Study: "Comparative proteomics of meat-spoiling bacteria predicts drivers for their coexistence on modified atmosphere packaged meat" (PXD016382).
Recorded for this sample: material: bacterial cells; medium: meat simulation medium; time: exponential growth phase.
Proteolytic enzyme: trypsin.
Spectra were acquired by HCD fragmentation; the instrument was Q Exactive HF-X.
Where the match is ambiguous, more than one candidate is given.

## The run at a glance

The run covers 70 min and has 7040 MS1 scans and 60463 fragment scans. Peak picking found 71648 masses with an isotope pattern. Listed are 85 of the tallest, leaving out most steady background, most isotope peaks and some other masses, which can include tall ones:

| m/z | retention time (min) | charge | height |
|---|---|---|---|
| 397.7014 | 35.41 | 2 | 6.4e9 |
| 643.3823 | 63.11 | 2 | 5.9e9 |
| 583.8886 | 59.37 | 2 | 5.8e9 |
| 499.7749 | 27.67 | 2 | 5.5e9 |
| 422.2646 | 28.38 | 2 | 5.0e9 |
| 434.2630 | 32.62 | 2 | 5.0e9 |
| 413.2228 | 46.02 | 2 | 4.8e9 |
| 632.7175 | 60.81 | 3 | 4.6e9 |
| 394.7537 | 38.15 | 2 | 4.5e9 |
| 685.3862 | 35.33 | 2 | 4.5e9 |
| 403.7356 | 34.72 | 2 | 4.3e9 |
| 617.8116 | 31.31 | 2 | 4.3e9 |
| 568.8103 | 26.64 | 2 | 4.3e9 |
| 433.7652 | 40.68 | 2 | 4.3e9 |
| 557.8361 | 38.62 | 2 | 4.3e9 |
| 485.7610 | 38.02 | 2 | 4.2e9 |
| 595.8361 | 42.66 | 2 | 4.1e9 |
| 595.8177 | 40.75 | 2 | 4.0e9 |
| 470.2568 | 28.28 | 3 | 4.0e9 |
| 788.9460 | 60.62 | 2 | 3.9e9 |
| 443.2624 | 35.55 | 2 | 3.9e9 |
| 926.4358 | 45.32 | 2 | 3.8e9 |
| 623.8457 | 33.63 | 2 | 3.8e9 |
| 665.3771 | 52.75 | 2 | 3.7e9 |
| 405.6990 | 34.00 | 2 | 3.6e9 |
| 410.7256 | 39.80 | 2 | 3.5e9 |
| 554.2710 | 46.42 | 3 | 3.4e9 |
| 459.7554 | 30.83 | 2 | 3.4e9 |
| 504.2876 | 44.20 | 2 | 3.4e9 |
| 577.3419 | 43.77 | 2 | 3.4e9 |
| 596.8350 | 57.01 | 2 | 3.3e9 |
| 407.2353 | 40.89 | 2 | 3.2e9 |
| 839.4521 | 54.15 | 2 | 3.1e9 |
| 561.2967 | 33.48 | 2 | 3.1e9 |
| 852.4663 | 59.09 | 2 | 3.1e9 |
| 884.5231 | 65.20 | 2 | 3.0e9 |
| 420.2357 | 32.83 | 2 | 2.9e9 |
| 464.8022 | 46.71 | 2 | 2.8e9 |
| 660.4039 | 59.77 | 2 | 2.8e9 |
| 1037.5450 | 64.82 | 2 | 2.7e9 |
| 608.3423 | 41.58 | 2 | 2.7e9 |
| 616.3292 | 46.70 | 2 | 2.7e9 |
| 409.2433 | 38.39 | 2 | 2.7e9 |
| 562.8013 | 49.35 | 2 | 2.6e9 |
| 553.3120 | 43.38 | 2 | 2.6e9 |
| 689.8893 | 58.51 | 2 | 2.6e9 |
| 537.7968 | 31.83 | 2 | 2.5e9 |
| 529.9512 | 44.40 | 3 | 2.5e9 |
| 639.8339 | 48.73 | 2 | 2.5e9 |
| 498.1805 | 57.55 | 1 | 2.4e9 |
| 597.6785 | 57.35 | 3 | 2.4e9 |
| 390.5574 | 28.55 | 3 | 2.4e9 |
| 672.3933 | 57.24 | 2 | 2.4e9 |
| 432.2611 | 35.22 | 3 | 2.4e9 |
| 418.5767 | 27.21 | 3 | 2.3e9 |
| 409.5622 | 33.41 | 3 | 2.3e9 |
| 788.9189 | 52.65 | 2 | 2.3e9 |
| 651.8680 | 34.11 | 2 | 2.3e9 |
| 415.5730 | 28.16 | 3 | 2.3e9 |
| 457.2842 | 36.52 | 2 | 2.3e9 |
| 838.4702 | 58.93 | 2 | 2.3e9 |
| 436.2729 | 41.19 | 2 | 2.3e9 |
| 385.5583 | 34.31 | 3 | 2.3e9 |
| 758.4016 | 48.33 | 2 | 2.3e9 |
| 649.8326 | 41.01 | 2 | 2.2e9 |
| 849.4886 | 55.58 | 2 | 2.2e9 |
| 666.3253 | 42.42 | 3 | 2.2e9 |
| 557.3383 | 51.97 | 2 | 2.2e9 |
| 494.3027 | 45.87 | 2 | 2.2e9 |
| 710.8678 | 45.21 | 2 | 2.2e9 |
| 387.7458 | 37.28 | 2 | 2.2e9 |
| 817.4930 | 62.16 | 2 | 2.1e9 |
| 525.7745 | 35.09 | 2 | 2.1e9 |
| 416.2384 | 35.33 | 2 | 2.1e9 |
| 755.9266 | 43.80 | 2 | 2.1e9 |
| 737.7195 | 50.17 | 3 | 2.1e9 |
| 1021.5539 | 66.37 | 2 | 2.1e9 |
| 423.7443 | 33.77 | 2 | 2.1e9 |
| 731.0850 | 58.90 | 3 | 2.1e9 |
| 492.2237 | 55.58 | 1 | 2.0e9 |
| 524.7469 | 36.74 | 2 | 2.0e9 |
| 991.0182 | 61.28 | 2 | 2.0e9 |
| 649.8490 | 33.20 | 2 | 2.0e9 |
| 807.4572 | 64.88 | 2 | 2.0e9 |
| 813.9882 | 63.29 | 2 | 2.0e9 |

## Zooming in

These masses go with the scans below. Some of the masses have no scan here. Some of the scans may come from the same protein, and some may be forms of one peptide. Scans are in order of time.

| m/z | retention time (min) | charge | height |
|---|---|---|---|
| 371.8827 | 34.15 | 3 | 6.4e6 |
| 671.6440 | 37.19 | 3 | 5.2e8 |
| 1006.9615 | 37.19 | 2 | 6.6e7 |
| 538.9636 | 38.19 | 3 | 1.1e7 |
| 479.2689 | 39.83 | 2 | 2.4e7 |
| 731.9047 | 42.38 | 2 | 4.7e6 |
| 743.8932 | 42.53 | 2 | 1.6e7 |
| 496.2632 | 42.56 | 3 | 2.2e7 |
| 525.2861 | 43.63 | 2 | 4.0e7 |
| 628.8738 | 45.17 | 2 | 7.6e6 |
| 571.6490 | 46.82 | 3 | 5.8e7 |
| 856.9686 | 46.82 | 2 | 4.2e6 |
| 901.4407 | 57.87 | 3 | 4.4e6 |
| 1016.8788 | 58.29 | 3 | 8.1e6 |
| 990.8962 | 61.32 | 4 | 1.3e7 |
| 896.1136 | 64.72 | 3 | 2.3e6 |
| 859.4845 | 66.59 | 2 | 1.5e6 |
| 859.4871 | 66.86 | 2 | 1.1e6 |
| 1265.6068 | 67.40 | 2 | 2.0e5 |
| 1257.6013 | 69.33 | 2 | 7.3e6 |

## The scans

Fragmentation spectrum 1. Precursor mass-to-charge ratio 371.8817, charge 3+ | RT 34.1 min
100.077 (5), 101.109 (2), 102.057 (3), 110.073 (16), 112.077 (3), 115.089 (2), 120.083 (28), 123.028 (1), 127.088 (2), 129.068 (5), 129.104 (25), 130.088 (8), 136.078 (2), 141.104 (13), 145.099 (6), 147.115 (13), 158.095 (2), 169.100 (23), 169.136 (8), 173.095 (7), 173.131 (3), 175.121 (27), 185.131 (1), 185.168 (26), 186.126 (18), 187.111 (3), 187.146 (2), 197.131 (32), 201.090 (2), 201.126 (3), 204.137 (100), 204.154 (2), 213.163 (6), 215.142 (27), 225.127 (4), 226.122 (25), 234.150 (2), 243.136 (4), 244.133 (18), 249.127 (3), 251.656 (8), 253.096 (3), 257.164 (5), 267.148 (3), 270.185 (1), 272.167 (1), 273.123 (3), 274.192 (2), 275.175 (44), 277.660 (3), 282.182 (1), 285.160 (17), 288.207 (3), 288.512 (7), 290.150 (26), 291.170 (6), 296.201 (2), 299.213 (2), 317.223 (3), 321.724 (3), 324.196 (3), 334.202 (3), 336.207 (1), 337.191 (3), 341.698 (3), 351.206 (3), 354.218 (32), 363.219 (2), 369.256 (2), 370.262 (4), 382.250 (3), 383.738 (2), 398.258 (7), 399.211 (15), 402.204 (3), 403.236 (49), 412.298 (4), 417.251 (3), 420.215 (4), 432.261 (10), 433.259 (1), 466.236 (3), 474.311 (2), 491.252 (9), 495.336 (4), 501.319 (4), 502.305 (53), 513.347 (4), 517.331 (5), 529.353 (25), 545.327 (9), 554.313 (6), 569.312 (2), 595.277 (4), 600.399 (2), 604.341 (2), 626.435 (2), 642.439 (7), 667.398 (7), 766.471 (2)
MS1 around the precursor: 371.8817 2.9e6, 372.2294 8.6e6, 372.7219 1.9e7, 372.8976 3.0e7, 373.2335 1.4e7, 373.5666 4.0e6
What each peak is:
147.12: y1
204.14: y2
317.22: y3
569.31: y5
285.16: y5(2+)
398.26: b4
545.33: b5
341.70: b6(2+)
399.21: b7(2+)
129.10: y1-18
130.09: y1-17
186.13: y2-18
187.11: y2-17
299.21: y3-18
370.26: a4
517.33: a5
101.11: Imm-K
110.07: Imm-H
120.08: Imm-F
Candidate peptides:
1. RAGLFHDIGK (prob. 99%)
Protein: Ribonuclease Y (rny, A0A1D2LR56)

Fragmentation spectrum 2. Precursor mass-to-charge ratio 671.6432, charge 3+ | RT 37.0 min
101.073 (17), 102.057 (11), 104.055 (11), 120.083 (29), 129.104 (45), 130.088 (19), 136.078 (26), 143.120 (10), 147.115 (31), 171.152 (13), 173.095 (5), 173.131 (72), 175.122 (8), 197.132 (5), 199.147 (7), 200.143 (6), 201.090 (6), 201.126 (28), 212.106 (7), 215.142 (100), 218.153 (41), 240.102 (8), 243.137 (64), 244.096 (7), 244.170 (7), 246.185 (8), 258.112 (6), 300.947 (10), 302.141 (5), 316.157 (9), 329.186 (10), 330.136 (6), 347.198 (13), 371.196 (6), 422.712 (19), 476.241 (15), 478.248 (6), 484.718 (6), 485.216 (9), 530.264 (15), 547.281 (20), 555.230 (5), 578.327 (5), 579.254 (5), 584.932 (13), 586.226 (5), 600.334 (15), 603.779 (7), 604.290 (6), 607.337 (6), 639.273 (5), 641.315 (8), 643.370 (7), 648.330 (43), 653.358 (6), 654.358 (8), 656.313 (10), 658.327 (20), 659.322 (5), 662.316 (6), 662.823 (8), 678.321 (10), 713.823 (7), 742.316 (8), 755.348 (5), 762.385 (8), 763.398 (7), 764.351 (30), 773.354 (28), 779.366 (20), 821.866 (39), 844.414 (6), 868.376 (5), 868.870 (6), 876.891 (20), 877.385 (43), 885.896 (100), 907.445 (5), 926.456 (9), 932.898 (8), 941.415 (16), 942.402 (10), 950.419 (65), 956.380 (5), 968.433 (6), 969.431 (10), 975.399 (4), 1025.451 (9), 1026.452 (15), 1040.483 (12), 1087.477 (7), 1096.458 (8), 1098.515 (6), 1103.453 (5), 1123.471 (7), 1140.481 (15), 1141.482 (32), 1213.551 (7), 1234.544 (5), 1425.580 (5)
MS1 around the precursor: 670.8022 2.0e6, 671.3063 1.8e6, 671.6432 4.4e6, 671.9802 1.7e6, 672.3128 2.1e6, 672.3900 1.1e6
What each peak is:
147.12: y1
218.15: y2
347.20: y3
476.24: y4
547.28: y5
648.33: y6
779.37: y7
1040.48: y9
656.31: y11(2+)
713.82: y12(2+)
764.35: y13(2+)
821.87: y14(2+)
885.90: y15(2+)
950.42: y16(2+)
243.14: b2
371.20: b3
1087.48: b9
1234.54: b10
129.10: y1-18
130.09: y1-17
200.14: y2-18
201.13: y2-17
329.19: y3-18
316.16: y6-17(2+)
755.35: y13-18(2+)
876.89: y15-18(2+)
877.39: y15-17(2+)
941.42: y16-18(2+)
215.14: a2
173.10: internal-TA
201.09: internal-AE
240.10: internal-EQ-18
244.10: internal-QD
258.11: internal-EQ
302.14: internal-TAE
330.14: internal-AEE
101.07: Imm-Q
102.06: Imm-E
104.06: Imm-M
120.08: Imm-F
Candidate peptides:
1. IEQDTDRDNFMTAEEAK (prob. 99%)
Protein: ATP-dependent Clp protease proteolytic subunit (clpP, A0A1D2LGV8)
Looks chimeric with: TVDGPDDYATMR (2+), giving y1 175.12, y4 478.25, y5 641.32, y8 968.43, y9 1025.45, y10 1140.48

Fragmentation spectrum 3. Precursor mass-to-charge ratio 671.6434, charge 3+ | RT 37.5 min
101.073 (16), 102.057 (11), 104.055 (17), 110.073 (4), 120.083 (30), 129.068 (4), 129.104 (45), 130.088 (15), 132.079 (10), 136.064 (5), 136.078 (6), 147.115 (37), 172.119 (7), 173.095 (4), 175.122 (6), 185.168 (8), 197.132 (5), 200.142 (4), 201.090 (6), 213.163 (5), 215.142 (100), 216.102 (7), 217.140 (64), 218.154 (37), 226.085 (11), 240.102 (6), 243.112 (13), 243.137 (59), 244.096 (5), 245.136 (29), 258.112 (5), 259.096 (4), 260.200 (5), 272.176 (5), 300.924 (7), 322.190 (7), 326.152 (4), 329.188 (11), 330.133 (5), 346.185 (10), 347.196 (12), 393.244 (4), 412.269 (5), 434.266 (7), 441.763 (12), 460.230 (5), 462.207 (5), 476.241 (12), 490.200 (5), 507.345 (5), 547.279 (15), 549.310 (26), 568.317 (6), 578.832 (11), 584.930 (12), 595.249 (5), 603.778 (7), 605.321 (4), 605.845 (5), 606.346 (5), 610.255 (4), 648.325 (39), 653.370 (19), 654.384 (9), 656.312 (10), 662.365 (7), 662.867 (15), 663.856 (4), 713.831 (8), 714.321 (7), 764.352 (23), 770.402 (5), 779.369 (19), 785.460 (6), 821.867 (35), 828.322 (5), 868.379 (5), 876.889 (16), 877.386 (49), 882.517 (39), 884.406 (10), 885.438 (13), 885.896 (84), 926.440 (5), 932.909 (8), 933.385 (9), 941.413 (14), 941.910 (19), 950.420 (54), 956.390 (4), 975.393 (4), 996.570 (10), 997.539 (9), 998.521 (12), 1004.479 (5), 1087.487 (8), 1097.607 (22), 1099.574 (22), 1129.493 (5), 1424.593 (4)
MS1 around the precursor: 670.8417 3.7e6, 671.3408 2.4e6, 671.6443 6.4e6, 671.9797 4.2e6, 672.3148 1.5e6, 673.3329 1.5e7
The same precursor as scan 2 and at about the same time. The peaks in common include scan 2's y6, y7, y11(2+), y12(2+), y13(2+), y14(2+), y15(2+) and y16(2+).
What each peak is:
147.12: y1
218.15: y2
347.20: y3
476.24: y4
547.28: y5
648.33: y6
779.37: y7
926.44: y8
656.31: y11(2+)
713.83: y12(2+)
764.35: y13(2+)
821.87: y14(2+)
885.90: y15(2+)
950.42: y16(2+)
243.14: b2
1087.49: b9
129.10: y1-18
130.09: y1-17
200.14: y2-18
329.19: y3-18
876.89: y15-18(2+)
877.39: y15-17(2+)
941.41: y16-18(2+)
941.91: y16-17(2+)
215.14: a2
173.10: internal-TA
201.09: internal-AE
216.10: internal-QD-28
240.10: internal-EQ-18
244.10: internal-QD
258.11: internal-EQ
259.10: internal-EE
330.13: internal-AEE
101.07: Imm-Q
102.06: Imm-E
104.06: Imm-M
120.08: Imm-F
Candidate peptides:
1. IEQDTDRDNFMTAEEAK (prob. 99%)
Protein: ATP-dependent Clp protease proteolytic subunit (clpP, A0A1D2LGV8)

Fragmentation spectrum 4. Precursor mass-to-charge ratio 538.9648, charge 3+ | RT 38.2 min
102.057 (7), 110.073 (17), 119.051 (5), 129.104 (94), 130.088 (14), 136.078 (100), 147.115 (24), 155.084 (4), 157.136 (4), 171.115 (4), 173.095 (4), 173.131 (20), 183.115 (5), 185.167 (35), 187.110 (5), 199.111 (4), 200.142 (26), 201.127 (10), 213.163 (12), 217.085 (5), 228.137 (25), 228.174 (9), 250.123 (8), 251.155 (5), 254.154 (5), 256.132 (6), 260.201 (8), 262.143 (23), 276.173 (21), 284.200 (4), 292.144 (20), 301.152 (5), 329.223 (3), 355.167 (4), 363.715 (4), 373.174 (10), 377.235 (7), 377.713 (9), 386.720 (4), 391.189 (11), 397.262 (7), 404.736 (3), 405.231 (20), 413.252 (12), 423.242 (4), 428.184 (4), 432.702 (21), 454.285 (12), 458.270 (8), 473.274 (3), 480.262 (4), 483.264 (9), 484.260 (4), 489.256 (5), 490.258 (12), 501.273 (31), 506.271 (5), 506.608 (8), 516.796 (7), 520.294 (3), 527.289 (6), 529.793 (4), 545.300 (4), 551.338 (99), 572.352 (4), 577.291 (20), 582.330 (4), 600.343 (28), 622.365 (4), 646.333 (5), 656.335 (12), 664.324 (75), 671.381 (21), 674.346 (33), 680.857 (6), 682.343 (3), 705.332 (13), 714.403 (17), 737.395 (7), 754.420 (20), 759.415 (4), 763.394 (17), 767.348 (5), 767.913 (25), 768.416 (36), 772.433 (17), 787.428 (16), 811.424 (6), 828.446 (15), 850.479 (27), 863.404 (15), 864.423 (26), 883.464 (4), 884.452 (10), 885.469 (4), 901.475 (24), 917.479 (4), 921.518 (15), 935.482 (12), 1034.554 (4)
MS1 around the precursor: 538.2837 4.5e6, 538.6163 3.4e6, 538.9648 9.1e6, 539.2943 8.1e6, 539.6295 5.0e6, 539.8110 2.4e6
What each peak is:
147.12: y1
260.20: y2
397.26: y3
454.29: y4
551.34: y5
276.17: y5(2+)
714.40: y6
828.45: y7
329.22: b3
458.27: b4
545.30: b5
674.35: b6
787.43: b7
901.48: b8
129.10: y1-18
130.09: y1-17
811.42: y7-17
199.11: b2-17
527.29: b5-18
656.34: b6-18
883.46: b8-18
884.45: b8-17
292.14: internal-PGH
405.23: internal-PGHI
102.06: Imm-E
110.07: Imm-H
136.08: Imm-Y
Candidate peptides:
1. KSIESELNYPGHIK (prob. 99%)
Protein: Ribonuclease Y (rny, A0A1D2LR56)

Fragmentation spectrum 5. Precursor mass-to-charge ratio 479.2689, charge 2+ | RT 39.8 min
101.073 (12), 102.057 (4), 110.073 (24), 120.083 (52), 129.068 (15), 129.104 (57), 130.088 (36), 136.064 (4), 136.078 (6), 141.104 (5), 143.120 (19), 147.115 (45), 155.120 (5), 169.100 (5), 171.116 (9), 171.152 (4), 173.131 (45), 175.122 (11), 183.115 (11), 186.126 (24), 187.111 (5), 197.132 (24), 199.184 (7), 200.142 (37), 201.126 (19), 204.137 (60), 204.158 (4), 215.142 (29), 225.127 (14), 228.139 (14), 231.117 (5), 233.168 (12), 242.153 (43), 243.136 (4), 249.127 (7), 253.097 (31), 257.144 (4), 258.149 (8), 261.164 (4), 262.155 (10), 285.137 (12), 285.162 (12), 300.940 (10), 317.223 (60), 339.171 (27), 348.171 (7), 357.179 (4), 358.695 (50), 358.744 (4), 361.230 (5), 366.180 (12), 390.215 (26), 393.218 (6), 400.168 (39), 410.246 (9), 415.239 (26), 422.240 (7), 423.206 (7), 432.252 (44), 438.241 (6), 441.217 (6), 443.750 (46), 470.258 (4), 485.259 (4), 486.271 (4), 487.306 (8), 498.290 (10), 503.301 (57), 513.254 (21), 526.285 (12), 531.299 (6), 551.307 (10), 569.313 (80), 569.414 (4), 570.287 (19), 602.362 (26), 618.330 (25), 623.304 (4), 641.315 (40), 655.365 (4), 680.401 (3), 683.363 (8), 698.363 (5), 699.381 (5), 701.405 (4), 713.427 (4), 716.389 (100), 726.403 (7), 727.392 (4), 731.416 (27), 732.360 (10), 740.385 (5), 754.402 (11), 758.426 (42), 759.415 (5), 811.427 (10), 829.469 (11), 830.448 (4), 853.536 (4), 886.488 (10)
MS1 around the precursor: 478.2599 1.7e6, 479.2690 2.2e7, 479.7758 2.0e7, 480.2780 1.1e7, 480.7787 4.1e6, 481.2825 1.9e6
Compared with scan 1, this peptide measures about 156.10 Da lighter. Shared peaks include scan 1's y1, y2, y3, y5 and y5(2+). Moved by the same mass: that scan's b4 to 242.15 (b3 here).
What each peak is:
147.12: y1
204.14: y2
317.22: y3
432.25: y4
569.31: y5
285.16: y5(2+)
716.39: y6
358.70: y6(2+)
829.47: y7
415.24: y7(2+)
886.49: y8
443.75: y8(2+)
129.07: b2
242.15: b3
526.29: b5
641.32: b6
754.40: b7
811.43: b8
129.10: y1-18
130.09: y1-17
186.13: y2-18
187.11: y2-17
551.31: y5-18
623.30: b6-18
101.07: a2
498.29: a5
726.40: a7
470.26: prec-18(2+)
400.17: internal-FHD
423.21: internal-HDIG
513.25: internal-LFHD
110.07: Imm-H
120.08: Imm-F
Candidate peptides:
1. AGLFHDIGK (prob. 99%)
Protein: Ribonuclease Y (rny, A0A1D2LR56)

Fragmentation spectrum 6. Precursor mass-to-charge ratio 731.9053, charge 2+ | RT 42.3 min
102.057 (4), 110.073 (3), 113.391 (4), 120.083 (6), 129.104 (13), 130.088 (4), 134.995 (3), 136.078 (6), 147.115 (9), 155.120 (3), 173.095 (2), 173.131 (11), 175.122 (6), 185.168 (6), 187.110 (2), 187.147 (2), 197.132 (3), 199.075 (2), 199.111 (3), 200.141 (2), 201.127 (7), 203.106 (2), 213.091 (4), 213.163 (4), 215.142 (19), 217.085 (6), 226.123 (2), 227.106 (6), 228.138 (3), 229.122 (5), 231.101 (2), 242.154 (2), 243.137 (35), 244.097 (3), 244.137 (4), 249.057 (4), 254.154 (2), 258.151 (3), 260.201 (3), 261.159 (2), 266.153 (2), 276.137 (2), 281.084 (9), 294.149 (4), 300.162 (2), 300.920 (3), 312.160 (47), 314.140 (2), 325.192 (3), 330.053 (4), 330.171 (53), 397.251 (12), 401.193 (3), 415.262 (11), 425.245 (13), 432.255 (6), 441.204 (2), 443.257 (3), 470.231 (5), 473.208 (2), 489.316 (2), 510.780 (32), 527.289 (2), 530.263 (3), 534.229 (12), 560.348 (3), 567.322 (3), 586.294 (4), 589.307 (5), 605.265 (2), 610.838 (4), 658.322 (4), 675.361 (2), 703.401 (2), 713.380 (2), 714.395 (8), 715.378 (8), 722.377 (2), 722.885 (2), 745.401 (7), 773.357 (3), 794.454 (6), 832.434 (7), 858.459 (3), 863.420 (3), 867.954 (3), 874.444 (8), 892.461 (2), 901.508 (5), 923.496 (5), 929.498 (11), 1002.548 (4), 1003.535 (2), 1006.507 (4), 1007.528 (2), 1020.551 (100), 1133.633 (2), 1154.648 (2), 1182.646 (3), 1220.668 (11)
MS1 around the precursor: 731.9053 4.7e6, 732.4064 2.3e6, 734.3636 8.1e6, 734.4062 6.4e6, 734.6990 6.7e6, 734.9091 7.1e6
What each peak is:
147.12: y1
432.26: y4
560.35: y5
794.45: y7
923.50: y8
1020.55: y9
510.78: y9(2+)
1133.63: y10
567.32: y10(2+)
1220.67: y11
610.84: y11(2+)
675.36: y12(2+)
243.14: b2
330.17: b3
443.26: b4
129.10: y1-18
130.09: y1-17
258.15: y2-18
1002.55: y9-18
312.16: b3-18
425.25: b4-18
215.14: a2
415.26: a4
173.13: internal-SI-28
199.08: internal-ES-18
199.11: internal-PE-28
201.13: internal-SI
217.09: internal-ES
227.11: internal-PE
229.12: internal-VE
314.14: internal-PES
589.31: internal-PESFK
102.06: Imm-E
120.08: Imm-F
Candidate peptides:
1. LESIPESFKGVEK (prob. 99%)
Protein: Ribonuclease Y (rny, A0A1D2LR56)

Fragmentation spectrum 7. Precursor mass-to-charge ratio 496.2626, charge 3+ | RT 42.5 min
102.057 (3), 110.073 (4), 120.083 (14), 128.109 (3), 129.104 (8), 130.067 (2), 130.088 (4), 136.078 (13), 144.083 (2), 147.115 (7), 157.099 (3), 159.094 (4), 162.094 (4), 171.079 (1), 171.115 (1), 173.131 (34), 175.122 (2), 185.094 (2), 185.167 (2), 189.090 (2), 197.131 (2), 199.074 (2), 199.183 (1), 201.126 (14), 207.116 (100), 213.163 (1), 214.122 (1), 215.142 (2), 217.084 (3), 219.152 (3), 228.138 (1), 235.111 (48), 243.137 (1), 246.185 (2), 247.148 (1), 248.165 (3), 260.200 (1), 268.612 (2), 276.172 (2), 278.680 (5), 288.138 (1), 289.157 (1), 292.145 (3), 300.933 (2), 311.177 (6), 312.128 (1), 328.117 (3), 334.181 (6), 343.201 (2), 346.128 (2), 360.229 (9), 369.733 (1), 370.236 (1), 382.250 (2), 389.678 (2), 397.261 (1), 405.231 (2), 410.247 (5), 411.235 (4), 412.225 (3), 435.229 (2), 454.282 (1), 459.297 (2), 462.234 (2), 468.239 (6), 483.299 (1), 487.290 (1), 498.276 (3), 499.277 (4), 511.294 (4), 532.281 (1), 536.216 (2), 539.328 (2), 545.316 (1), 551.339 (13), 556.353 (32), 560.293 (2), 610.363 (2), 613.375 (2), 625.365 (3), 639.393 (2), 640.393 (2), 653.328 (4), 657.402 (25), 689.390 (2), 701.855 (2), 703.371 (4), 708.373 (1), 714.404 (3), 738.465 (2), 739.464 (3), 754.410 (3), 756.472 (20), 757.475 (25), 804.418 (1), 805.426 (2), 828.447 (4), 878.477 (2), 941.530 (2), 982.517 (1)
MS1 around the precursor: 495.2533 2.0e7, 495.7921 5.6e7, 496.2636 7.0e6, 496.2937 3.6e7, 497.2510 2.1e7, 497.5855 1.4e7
Relative to scan 4, this peptide measures about 128.11 Da lighter. Shared peaks include scan 4's y1, y2, y3, y4, y5, y5(2+), y6 and y7.
What each peak is:
147.12: y1
260.20: y2
397.26: y3
454.28: y4
551.34: y5
276.17: y5(2+)
714.40: y6
828.45: y7
941.53: y8
201.13: b2
129.10: y1-18
130.09: y1-17
173.13: a2
102.06: Imm-E
110.07: Imm-H
136.08: Imm-Y
Candidate peptides:
1. SIESELNYPGHIK (prob. 99%)
Protein: Ribonuclease Y (rny, A0A1D2LR56)
Looks chimeric with: SFVTPVNVK (2+), giving b2 235.11, y2 246.19, b3 334.18, y3 360.23, b4 435.23, y4 459.30, b5 532.28, y5 556.35, y6 657.40, y7 756.47

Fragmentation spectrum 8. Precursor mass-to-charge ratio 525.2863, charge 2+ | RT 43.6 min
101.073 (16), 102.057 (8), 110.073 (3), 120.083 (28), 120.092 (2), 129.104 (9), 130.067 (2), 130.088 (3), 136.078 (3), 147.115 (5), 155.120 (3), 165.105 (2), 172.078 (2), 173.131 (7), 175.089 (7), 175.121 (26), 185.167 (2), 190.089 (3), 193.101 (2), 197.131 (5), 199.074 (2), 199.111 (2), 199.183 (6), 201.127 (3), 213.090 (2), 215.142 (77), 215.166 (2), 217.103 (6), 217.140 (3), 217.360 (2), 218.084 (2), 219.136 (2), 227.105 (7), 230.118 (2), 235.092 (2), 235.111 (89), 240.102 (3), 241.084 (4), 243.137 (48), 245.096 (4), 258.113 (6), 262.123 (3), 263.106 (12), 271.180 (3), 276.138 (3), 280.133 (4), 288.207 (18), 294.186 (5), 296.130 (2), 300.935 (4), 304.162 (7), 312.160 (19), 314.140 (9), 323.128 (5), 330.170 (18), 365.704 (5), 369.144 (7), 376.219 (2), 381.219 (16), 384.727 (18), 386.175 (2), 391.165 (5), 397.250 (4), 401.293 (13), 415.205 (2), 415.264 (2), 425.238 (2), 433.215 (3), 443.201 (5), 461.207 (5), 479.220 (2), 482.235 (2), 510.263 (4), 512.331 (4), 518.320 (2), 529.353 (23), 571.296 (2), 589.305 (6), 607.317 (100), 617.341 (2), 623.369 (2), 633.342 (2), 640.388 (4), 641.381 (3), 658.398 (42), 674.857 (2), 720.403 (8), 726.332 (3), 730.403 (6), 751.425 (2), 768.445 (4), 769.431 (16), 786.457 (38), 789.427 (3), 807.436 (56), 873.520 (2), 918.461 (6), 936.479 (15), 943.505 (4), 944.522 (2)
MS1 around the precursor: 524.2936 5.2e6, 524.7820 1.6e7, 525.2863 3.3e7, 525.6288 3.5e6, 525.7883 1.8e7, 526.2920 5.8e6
Against scan 6, the neutral mass is about 413.24 Da lighter. The peaks in common include scan 6's b2, b3 and y1. Moved by the same mass, divided by the ion's charge: scan 6's y7 to 381.22 (y3 here), y8 to 510.26 (y4 here), y9 to 607.32 (y5 here), y9(2+) to 304.16 (y5(2+) here), y10 to 720.40 (y6 here).
What each peak is:
147.12: y1
294.19: y2
381.22: y3
510.26: y4
607.32: y5
304.16: y5(2+)
720.40: y6
807.44: y7
936.48: y8
243.14: b2
330.17: b3
129.10: y1-18
130.09: y1-17
589.31: y5-18
789.43: y7-18
918.46: y8-18
312.16: b3-18
215.14: a2
173.13: internal-SI-28
199.11: internal-PE-28
201.13: internal-SI
227.11: internal-PE
235.11: internal-SF
296.13: internal-PES-18
314.14: internal-PES
461.21: internal-PESF
102.06: Imm-E
120.08: Imm-F
Candidate peptides:
1. LESIPESFK (prob. 99%)
Protein: Ribonuclease Y (rny, A0A1D2LR56)

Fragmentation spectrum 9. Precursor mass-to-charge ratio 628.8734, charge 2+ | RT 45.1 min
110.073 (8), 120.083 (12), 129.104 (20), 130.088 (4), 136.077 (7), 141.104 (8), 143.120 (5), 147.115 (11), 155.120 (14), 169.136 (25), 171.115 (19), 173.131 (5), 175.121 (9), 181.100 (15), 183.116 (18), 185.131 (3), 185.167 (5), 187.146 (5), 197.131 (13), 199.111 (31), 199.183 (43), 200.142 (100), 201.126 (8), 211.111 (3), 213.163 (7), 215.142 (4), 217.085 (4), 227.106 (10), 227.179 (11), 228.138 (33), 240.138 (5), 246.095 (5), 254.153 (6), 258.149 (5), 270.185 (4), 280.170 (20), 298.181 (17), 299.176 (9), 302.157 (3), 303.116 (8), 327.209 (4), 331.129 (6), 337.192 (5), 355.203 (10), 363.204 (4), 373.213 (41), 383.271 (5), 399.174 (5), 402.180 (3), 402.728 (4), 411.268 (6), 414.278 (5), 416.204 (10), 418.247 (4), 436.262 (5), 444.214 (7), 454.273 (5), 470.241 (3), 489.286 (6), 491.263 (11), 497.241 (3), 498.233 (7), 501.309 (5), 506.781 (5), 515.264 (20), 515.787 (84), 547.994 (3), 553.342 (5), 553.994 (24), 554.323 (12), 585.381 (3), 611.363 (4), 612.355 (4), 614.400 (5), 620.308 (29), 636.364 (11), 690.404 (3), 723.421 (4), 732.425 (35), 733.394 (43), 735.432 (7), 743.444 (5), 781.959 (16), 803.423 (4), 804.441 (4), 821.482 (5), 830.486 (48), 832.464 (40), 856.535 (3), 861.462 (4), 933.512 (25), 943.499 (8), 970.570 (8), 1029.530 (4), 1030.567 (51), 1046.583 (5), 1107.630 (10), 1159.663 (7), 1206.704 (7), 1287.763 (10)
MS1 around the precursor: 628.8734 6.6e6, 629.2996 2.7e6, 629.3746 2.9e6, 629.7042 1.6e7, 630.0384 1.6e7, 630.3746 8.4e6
What each peak is:
175.12: y1
363.20: y3
491.26: y4
620.31: y5
733.39: y6
832.46: y7
933.51: y8
1030.57: y9
515.79: y9(2+)
227.18: b2
506.78: y9-18(2+)
199.18: a2
280.17: internal-PTV-18
298.18: internal-PTV
411.27: internal-IPTV
Candidate peptides:
1. LIPTVIEQTSR (prob. 99%)
Protein: ATP-dependent Clp protease proteolytic subunit (clpP, A0A1D2LGV8)

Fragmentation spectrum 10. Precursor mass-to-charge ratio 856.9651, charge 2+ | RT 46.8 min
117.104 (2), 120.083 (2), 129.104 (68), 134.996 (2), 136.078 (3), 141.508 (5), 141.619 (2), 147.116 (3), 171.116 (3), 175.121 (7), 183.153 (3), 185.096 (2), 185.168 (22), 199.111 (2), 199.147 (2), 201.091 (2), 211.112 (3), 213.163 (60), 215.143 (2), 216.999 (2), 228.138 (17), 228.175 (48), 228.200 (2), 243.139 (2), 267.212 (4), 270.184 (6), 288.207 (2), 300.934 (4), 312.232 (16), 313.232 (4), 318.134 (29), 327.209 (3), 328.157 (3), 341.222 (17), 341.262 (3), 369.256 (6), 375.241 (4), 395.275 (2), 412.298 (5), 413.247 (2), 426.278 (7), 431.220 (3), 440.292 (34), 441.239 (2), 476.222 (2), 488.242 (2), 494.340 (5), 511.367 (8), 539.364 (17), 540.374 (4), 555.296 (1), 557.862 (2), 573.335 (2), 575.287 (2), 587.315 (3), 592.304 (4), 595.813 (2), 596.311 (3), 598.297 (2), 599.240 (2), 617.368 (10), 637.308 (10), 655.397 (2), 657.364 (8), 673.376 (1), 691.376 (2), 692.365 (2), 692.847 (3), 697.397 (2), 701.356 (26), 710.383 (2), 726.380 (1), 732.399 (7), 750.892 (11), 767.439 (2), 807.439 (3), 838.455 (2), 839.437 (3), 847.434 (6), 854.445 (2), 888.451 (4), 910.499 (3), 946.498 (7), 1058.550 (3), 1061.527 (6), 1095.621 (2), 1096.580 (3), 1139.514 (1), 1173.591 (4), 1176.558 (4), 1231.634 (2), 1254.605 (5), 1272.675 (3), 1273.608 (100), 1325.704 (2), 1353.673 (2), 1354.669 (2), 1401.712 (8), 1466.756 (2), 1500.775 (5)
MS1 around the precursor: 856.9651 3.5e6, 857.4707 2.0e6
What each peak is:
175.12: y1
288.21: y2
375.24: y3
617.37: y5
732.40: y6
847.43: y7
946.50: y8
1061.53: y9
1176.56: y10
1273.61: y11
637.31: y11(2+)
1401.71: y12
701.36: y12(2+)
1500.78: y13
750.89: y13(2+)
807.44: y14(2+)
213.16: b2
312.23: b3
767.44: b7
692.85: y12-17(2+)
185.17: a2
215.14: internal-LE-28
228.18: internal-VK
243.14: internal-LE
341.26: internal-IVK
Candidate peptides:
1. VIVKPDDVDDLESIR (prob. 90%)
Protein: Ribonuclease Y (rny, A0A1D2LR56)

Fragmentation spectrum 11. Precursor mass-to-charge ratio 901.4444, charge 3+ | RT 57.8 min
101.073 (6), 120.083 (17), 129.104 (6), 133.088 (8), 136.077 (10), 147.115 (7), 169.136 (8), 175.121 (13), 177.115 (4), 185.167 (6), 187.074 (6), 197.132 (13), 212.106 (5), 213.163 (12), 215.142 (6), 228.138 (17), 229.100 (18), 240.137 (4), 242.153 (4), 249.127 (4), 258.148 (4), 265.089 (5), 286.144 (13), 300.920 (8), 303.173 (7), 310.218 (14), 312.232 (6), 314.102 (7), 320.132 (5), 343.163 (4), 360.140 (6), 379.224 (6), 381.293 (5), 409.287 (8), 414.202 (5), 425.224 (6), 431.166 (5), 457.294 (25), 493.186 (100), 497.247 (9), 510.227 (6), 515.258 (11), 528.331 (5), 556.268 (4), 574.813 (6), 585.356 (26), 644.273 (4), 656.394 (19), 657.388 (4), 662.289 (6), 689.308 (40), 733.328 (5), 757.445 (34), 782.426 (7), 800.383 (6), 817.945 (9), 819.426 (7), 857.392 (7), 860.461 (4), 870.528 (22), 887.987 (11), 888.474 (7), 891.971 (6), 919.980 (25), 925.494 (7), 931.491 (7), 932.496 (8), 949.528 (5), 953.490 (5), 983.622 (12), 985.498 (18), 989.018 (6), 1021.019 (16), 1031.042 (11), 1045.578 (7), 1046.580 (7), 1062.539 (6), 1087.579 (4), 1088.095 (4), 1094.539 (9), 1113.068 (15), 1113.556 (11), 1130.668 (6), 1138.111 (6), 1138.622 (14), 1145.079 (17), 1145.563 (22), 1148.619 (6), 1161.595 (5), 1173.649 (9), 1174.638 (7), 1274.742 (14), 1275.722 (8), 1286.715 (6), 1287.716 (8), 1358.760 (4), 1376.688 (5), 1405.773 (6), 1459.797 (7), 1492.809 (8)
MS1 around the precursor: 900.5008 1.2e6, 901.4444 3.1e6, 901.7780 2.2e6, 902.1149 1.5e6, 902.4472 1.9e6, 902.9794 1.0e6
What each peak is:
175.12: y1
457.29: y4
528.33: y5
585.36: y6
656.39: y7
757.45: y8
379.22: y8(2+)
870.53: y9
983.62: y10
1130.67: y11
1274.74: y13
1405.77: y14
1492.81: y15
782.43: y16(2+)
817.95: y17(2+)
919.98: y19(2+)
985.50: y20(2+)
1021.02: y21(2+)
1094.54: y22(2+)
187.07: b2
286.14: b3
414.20: b4
515.26: b5
662.29: b6
733.33: b7
989.02: y21-64(2+)
1062.54: y22-64(2+)
497.25: b5-18
644.27: b6-18
857.39: b9-64
258.15: a3
320.13: internal-TM[+15.9949]A
343.16: internal-DVQ
101.07: Imm-Q
120.08: Imm-F
Candidate peptides:
1. ADVQTM[+15.9949]AMGM[+15.9949]AASMGSFLLTAGAPGKR (prob. 95%)
Protein: ATP-dependent Clp protease proteolytic subunit (clpP, A0A1D2LGV8)

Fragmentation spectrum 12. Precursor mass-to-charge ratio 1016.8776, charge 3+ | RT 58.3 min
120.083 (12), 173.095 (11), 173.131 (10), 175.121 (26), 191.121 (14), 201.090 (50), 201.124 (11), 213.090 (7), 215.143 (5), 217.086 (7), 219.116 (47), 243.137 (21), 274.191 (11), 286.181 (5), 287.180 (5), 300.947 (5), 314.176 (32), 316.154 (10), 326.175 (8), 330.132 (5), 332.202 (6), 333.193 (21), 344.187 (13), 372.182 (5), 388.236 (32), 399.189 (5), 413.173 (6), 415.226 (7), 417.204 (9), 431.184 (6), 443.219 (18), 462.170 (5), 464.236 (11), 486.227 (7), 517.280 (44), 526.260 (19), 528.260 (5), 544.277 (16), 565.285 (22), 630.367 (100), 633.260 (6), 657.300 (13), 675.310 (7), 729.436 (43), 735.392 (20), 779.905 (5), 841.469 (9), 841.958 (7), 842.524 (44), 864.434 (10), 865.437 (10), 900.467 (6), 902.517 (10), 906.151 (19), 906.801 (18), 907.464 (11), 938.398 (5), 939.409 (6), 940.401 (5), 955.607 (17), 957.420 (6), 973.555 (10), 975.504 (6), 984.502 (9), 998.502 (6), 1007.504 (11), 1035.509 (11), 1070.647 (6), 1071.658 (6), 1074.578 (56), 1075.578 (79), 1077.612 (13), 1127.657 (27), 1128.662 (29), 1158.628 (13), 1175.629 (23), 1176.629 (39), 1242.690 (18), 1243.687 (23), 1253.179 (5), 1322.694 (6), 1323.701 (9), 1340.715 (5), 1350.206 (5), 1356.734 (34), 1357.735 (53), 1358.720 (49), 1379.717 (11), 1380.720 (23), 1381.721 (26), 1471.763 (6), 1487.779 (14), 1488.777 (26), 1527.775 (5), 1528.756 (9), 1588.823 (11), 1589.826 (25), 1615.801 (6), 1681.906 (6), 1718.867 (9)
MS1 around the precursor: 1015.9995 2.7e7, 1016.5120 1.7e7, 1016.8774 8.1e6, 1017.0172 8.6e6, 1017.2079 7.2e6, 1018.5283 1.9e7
What each peak is:
175.12: y1
1158.63: y11
1357.74: y13
1471.76: y15
1681.91: y17
1358.72: y26(2+)
219.12: b2
332.20: b3
1350.21: y26-17(2+)
191.12: a2
120.08: Imm-F
Candidate peptides:
1. FALPN[+0.9840]AEIMIHQPLGGAQGQATEIEIAAR with an M+1 precursor (prob. 55%)
2. FALPNAEIMIHQ[+0.9840]PLGGAQGQATEIEIAAR with an M+1 precursor (prob. 5%)
Protein: ATP-dependent Clp protease proteolytic subunit (clpP, A0A1D2LGV8), if the peptide is right

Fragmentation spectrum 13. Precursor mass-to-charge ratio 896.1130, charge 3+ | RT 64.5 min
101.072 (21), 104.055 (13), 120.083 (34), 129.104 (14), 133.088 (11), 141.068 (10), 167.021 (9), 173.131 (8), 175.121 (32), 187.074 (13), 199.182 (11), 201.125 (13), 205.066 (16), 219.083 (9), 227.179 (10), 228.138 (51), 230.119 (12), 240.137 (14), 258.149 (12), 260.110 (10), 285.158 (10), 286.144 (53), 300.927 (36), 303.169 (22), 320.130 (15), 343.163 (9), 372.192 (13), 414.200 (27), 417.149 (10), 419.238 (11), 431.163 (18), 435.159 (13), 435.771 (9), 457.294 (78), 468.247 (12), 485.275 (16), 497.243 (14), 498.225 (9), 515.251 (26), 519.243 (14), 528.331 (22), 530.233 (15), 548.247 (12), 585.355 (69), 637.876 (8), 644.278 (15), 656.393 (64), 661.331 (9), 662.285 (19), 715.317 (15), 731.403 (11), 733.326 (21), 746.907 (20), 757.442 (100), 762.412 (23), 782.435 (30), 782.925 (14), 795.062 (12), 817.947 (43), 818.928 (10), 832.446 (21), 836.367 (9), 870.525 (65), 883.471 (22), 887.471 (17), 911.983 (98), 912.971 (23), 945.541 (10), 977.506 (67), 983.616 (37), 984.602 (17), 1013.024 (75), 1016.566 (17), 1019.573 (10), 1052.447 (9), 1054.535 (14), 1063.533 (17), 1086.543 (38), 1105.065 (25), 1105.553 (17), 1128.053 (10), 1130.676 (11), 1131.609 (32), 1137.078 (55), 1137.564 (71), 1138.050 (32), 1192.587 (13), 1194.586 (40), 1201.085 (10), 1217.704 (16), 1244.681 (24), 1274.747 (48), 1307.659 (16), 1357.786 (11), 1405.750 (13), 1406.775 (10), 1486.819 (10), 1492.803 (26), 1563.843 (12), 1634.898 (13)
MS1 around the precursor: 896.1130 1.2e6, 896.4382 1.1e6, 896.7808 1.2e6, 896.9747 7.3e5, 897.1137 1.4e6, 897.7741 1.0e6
Compared with scan 11, this peptide measures about 15.99 Da lighter. The peaks in common include that scan's y9, y10, y11, y13, y14, y15, y16(2+) and y17(2+). Shifted by that mass, divided by the ion's charge: that scan's y19(2+) to 911.98, y20(2+) to 977.51, y21(2+) to 1013.02, y22(2+) to 1086.54.
What each peak is:
175.12: y1
457.29: y4
528.33: y5
585.36: y6
656.39: y7
757.44: y8
870.53: y9
435.77: y9(2+)
983.62: y10
1130.68: y11
1217.70: y12
1274.75: y13
637.88: y13(2+)
1405.75: y14
1492.80: y15
746.91: y15(2+)
1563.84: y16
782.44: y16(2+)
1634.90: y17
817.95: y17(2+)
883.47: y18(2+)
911.98: y19(2+)
977.51: y20(2+)
1013.02: y21(2+)
1086.54: y22(2+)
1137.08: y23(2+)
1201.09: y24(2+)
187.07: b2
286.14: b3
414.20: b4
515.25: b5
662.29: b6
733.33: b7
1052.45: b10
1054.54: y22-64(2+)
1105.07: y23-64(2+)
1128.05: y23-18(2+)
1192.59: y24-17(2+)
497.24: b5-18
498.23: b5-17
644.28: b6-18
715.32: b7-18
258.15: a3
199.18: internal-LL-28
219.08: internal-M[+15.9949]A
227.18: internal-LL
228.14: internal-VQ
260.11: internal-AMG
320.13: internal-TM[+15.9949]A
343.16: internal-DVQ
101.07: Imm-Q
104.06: Imm-M
120.08: Imm-F
Candidate peptides:
1. ADVQTM[+15.9949]AMGMAASMGSFLLTAGAPGKR (prob. 99%)
Protein: ATP-dependent Clp protease proteolytic subunit (clpP, A0A1D2LGV8)

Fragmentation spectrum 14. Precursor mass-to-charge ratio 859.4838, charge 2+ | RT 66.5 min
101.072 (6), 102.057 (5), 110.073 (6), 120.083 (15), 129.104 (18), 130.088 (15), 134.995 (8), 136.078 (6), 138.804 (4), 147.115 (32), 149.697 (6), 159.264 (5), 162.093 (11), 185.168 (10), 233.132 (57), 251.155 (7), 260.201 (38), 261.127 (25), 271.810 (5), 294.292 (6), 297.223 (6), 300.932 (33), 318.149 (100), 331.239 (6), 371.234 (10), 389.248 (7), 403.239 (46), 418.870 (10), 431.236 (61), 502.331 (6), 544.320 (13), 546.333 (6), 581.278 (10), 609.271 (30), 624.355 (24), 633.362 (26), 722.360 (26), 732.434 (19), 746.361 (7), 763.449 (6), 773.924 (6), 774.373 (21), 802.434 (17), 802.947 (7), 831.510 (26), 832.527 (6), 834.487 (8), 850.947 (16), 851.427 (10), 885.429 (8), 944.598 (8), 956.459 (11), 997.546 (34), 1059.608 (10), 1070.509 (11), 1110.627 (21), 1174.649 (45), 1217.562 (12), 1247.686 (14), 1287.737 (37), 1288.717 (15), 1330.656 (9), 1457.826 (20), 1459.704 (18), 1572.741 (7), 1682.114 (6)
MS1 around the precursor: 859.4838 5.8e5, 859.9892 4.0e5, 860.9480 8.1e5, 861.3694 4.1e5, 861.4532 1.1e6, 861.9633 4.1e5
What each peak is:
147.12: y1
260.20: y2
331.24: y3
546.33: y5
633.36: y6
732.43: y7
831.51: y8
944.60: y9
1059.61: y10
1174.65: y11
1287.74: y12
1457.83: y14
261.13: b2
318.15: b3
431.24: b4
544.32: b5
774.37: b7
129.10: y1-18
130.09: y1-17
802.43: y15-17(2+)
233.13: a2
403.24: a4
101.07: Imm-Q
136.08: Imm-Y
Candidate peptides:
1. [+26.0157]-AYGLIDDIVVSSQALK (prob. 90%)
Protein: ATP-dependent Clp protease proteolytic subunit (clpP, A0A1D2LGV8)

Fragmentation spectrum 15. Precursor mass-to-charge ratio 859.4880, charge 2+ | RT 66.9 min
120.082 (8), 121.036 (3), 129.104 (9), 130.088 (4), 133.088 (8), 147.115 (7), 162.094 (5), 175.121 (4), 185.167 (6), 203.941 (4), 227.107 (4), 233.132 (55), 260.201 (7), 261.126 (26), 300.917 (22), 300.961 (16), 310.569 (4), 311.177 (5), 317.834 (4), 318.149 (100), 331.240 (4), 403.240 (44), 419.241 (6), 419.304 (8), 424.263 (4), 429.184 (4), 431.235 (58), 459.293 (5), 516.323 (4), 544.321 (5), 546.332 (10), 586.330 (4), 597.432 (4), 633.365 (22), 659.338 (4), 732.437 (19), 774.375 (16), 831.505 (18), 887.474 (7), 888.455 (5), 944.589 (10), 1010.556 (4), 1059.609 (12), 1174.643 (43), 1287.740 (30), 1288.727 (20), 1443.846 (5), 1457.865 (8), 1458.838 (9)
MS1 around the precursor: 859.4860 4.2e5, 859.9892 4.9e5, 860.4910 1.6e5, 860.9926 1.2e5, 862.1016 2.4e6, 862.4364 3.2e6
Same precursor as scan 14 and at about the same time. The peaks in common include scan 14's y5, y6, y7, y8, y9, y10, y11 and y12.
What each peak is:
147.12: y1
260.20: y2
331.24: y3
459.29: y4
546.33: y5
633.37: y6
732.44: y7
831.51: y8
944.59: y9
1059.61: y10
1174.64: y11
1287.74: y12
1457.87: y14
261.13: b2
318.15: b3
431.24: b4
544.32: b5
659.34: b6
774.38: b7
887.47: b8
129.10: y1-18
130.09: y1-17
233.13: a2
403.24: a4
516.32: a5
Candidate peptides:
1. [+26.0157]-AYGLIDDIVVSSQALK (prob. 90%)
Protein: ATP-dependent Clp protease proteolytic subunit (clpP, A0A1D2LGV8)

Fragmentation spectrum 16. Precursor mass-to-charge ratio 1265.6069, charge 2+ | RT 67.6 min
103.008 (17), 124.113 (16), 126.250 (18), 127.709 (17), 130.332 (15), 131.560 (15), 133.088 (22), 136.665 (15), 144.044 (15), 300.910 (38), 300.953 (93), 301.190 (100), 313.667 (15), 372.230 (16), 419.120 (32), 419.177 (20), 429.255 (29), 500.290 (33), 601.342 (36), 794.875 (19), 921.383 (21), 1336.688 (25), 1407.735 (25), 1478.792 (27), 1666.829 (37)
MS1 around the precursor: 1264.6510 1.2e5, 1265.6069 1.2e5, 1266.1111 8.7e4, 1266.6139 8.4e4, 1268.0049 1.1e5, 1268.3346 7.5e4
Against scan 13, this peptide measures about 156.12 Da lighter. Shifted by that mass: that scan's y15 to 1336.69 (y14 here), y16 to 1407.74 (y15 here), y17 to 1478.79 (y16 here).
What each peak is:
301.19: y3
372.23: y4
429.26: y5
500.29: y6
601.34: y7
1336.69: y14
1407.74: y15
1478.79: y16
1666.83: y18
921.38: b9
Candidate peptides:
1. ADVQTM[+15.9949]AMGMAASMGSFLLTAGAPGK (prob. 55%)
2. ADVQTMAM[+15.9949]GMAASMGSFLLTAGAPGK (prob. 30%)
Positional isomers that this scan does not fully resolve.
Protein: ATP-dependent Clp protease proteolytic subunit (clpP, A0A1D2LGV8)

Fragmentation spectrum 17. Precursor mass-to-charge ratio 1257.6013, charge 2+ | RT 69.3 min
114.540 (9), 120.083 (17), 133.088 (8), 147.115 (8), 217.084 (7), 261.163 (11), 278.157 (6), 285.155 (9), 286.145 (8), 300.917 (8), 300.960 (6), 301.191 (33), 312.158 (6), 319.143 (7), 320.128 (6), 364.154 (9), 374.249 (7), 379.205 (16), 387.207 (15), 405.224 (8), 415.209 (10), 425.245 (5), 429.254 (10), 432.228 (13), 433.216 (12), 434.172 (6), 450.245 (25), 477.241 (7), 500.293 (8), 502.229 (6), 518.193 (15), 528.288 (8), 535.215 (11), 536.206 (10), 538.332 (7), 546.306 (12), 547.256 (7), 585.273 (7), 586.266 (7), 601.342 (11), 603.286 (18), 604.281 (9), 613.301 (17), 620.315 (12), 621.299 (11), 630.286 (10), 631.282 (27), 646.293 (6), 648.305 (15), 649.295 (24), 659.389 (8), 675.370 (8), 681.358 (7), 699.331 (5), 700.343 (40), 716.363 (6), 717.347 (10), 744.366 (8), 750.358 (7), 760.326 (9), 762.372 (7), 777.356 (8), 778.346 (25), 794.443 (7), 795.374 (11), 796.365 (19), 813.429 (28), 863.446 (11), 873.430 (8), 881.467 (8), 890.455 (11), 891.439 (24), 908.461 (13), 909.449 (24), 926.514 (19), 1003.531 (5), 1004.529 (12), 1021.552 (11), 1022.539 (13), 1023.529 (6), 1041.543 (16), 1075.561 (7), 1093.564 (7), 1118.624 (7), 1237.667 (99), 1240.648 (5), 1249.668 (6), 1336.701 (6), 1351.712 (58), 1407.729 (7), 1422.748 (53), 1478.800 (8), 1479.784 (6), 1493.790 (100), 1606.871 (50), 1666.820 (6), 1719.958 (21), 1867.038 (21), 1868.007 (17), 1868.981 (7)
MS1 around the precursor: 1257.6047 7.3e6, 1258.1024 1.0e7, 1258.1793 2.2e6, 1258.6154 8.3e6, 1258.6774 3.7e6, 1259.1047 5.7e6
What each peak is:
147.12: y1
301.19: y3
429.25: y5
500.29: y6
601.34: y7
1118.62: y12
1249.67: y13
1336.70: y14
1407.73: y15
1478.80: y16
1666.82: y18
286.15: b3
646.29: b6
717.35: b7
890.46: y19-18(2+)
699.33: b7-18
120.08: Imm-F
Candidate peptides:
1. ADVQTMAMGMAASMGSFLLTAGAPGK (prob. 80%)
Protein: ATP-dependent Clp protease proteolytic subunit (clpP, A0A1D2LGV8), if the peptide is right

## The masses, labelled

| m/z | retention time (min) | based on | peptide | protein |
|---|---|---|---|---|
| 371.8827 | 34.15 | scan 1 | RAGLFHDIGK | rny |
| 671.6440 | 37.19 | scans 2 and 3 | IEQDTDRDNFMTAEEAK | clpP |
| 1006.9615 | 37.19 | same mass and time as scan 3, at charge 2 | IEQDTDRDNFMTAEEAK | clpP |
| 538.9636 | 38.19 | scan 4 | KSIESELNYPGHIK | rny |
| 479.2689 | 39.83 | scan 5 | AGLFHDIGK | rny |
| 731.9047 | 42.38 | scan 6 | LESIPESFKGVEK | rny |
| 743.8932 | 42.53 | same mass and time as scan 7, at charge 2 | SIESELNYPGHIK | rny |
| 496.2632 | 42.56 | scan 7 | SIESELNYPGHIK | rny |
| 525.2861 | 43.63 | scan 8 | LESIPESFK | rny |
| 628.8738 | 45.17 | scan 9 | LIPTVIEQTSR | clpP |
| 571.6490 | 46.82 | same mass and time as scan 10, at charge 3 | VIVKPDDVDDLESIR | rny |
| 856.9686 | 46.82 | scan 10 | VIVKPDDVDDLESIR | rny |
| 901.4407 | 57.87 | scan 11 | ADVQTM[+15.9949]AMGM[+15.9949]AASMGSFLLTAGAPGKR | clpP |
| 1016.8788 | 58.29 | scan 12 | FALPN[+0.9840]AEIMIHQPLGGAQGQATEIEIAAR with an M+1 precursor (uncertain) | clpP, if the peptide is right |
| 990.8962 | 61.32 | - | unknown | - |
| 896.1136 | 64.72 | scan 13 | ADVQTM[+15.9949]AMGMAASMGSFLLTAGAPGKR | clpP |
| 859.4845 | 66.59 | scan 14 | [+26.0157]-AYGLIDDIVVSSQALK | clpP |
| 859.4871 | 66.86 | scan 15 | [+26.0157]-AYGLIDDIVVSSQALK | clpP |
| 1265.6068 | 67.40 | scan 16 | ADVQTM[+15.9949]AMGMAASMGSFLLTAGAPGK (site uncertain) | clpP |
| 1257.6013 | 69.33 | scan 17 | ADVQTMAMGMAASMGSFLLTAGAPGK (uncertain) | clpP, if the peptide is right |

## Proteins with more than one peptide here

- Scans 1, 4, 5, 6, 7, 8 and 10: 7 peptides of Ribonuclease Y (rny, A0A1D2LR56). These scans cover residues 363-372, 448-460, 472-486 and 493-506 of its 520 residues.
- Scans 2, 3, 9, 11, 13, 14, 15 and 16: 5 peptides of ATP-dependent Clp protease proteolytic subunit (clpP, A0A1D2LGV8). These scans cover residues 3-13, 86-112 and 165-197 of its 197 residues. Scans 12 and 17 may belong here too.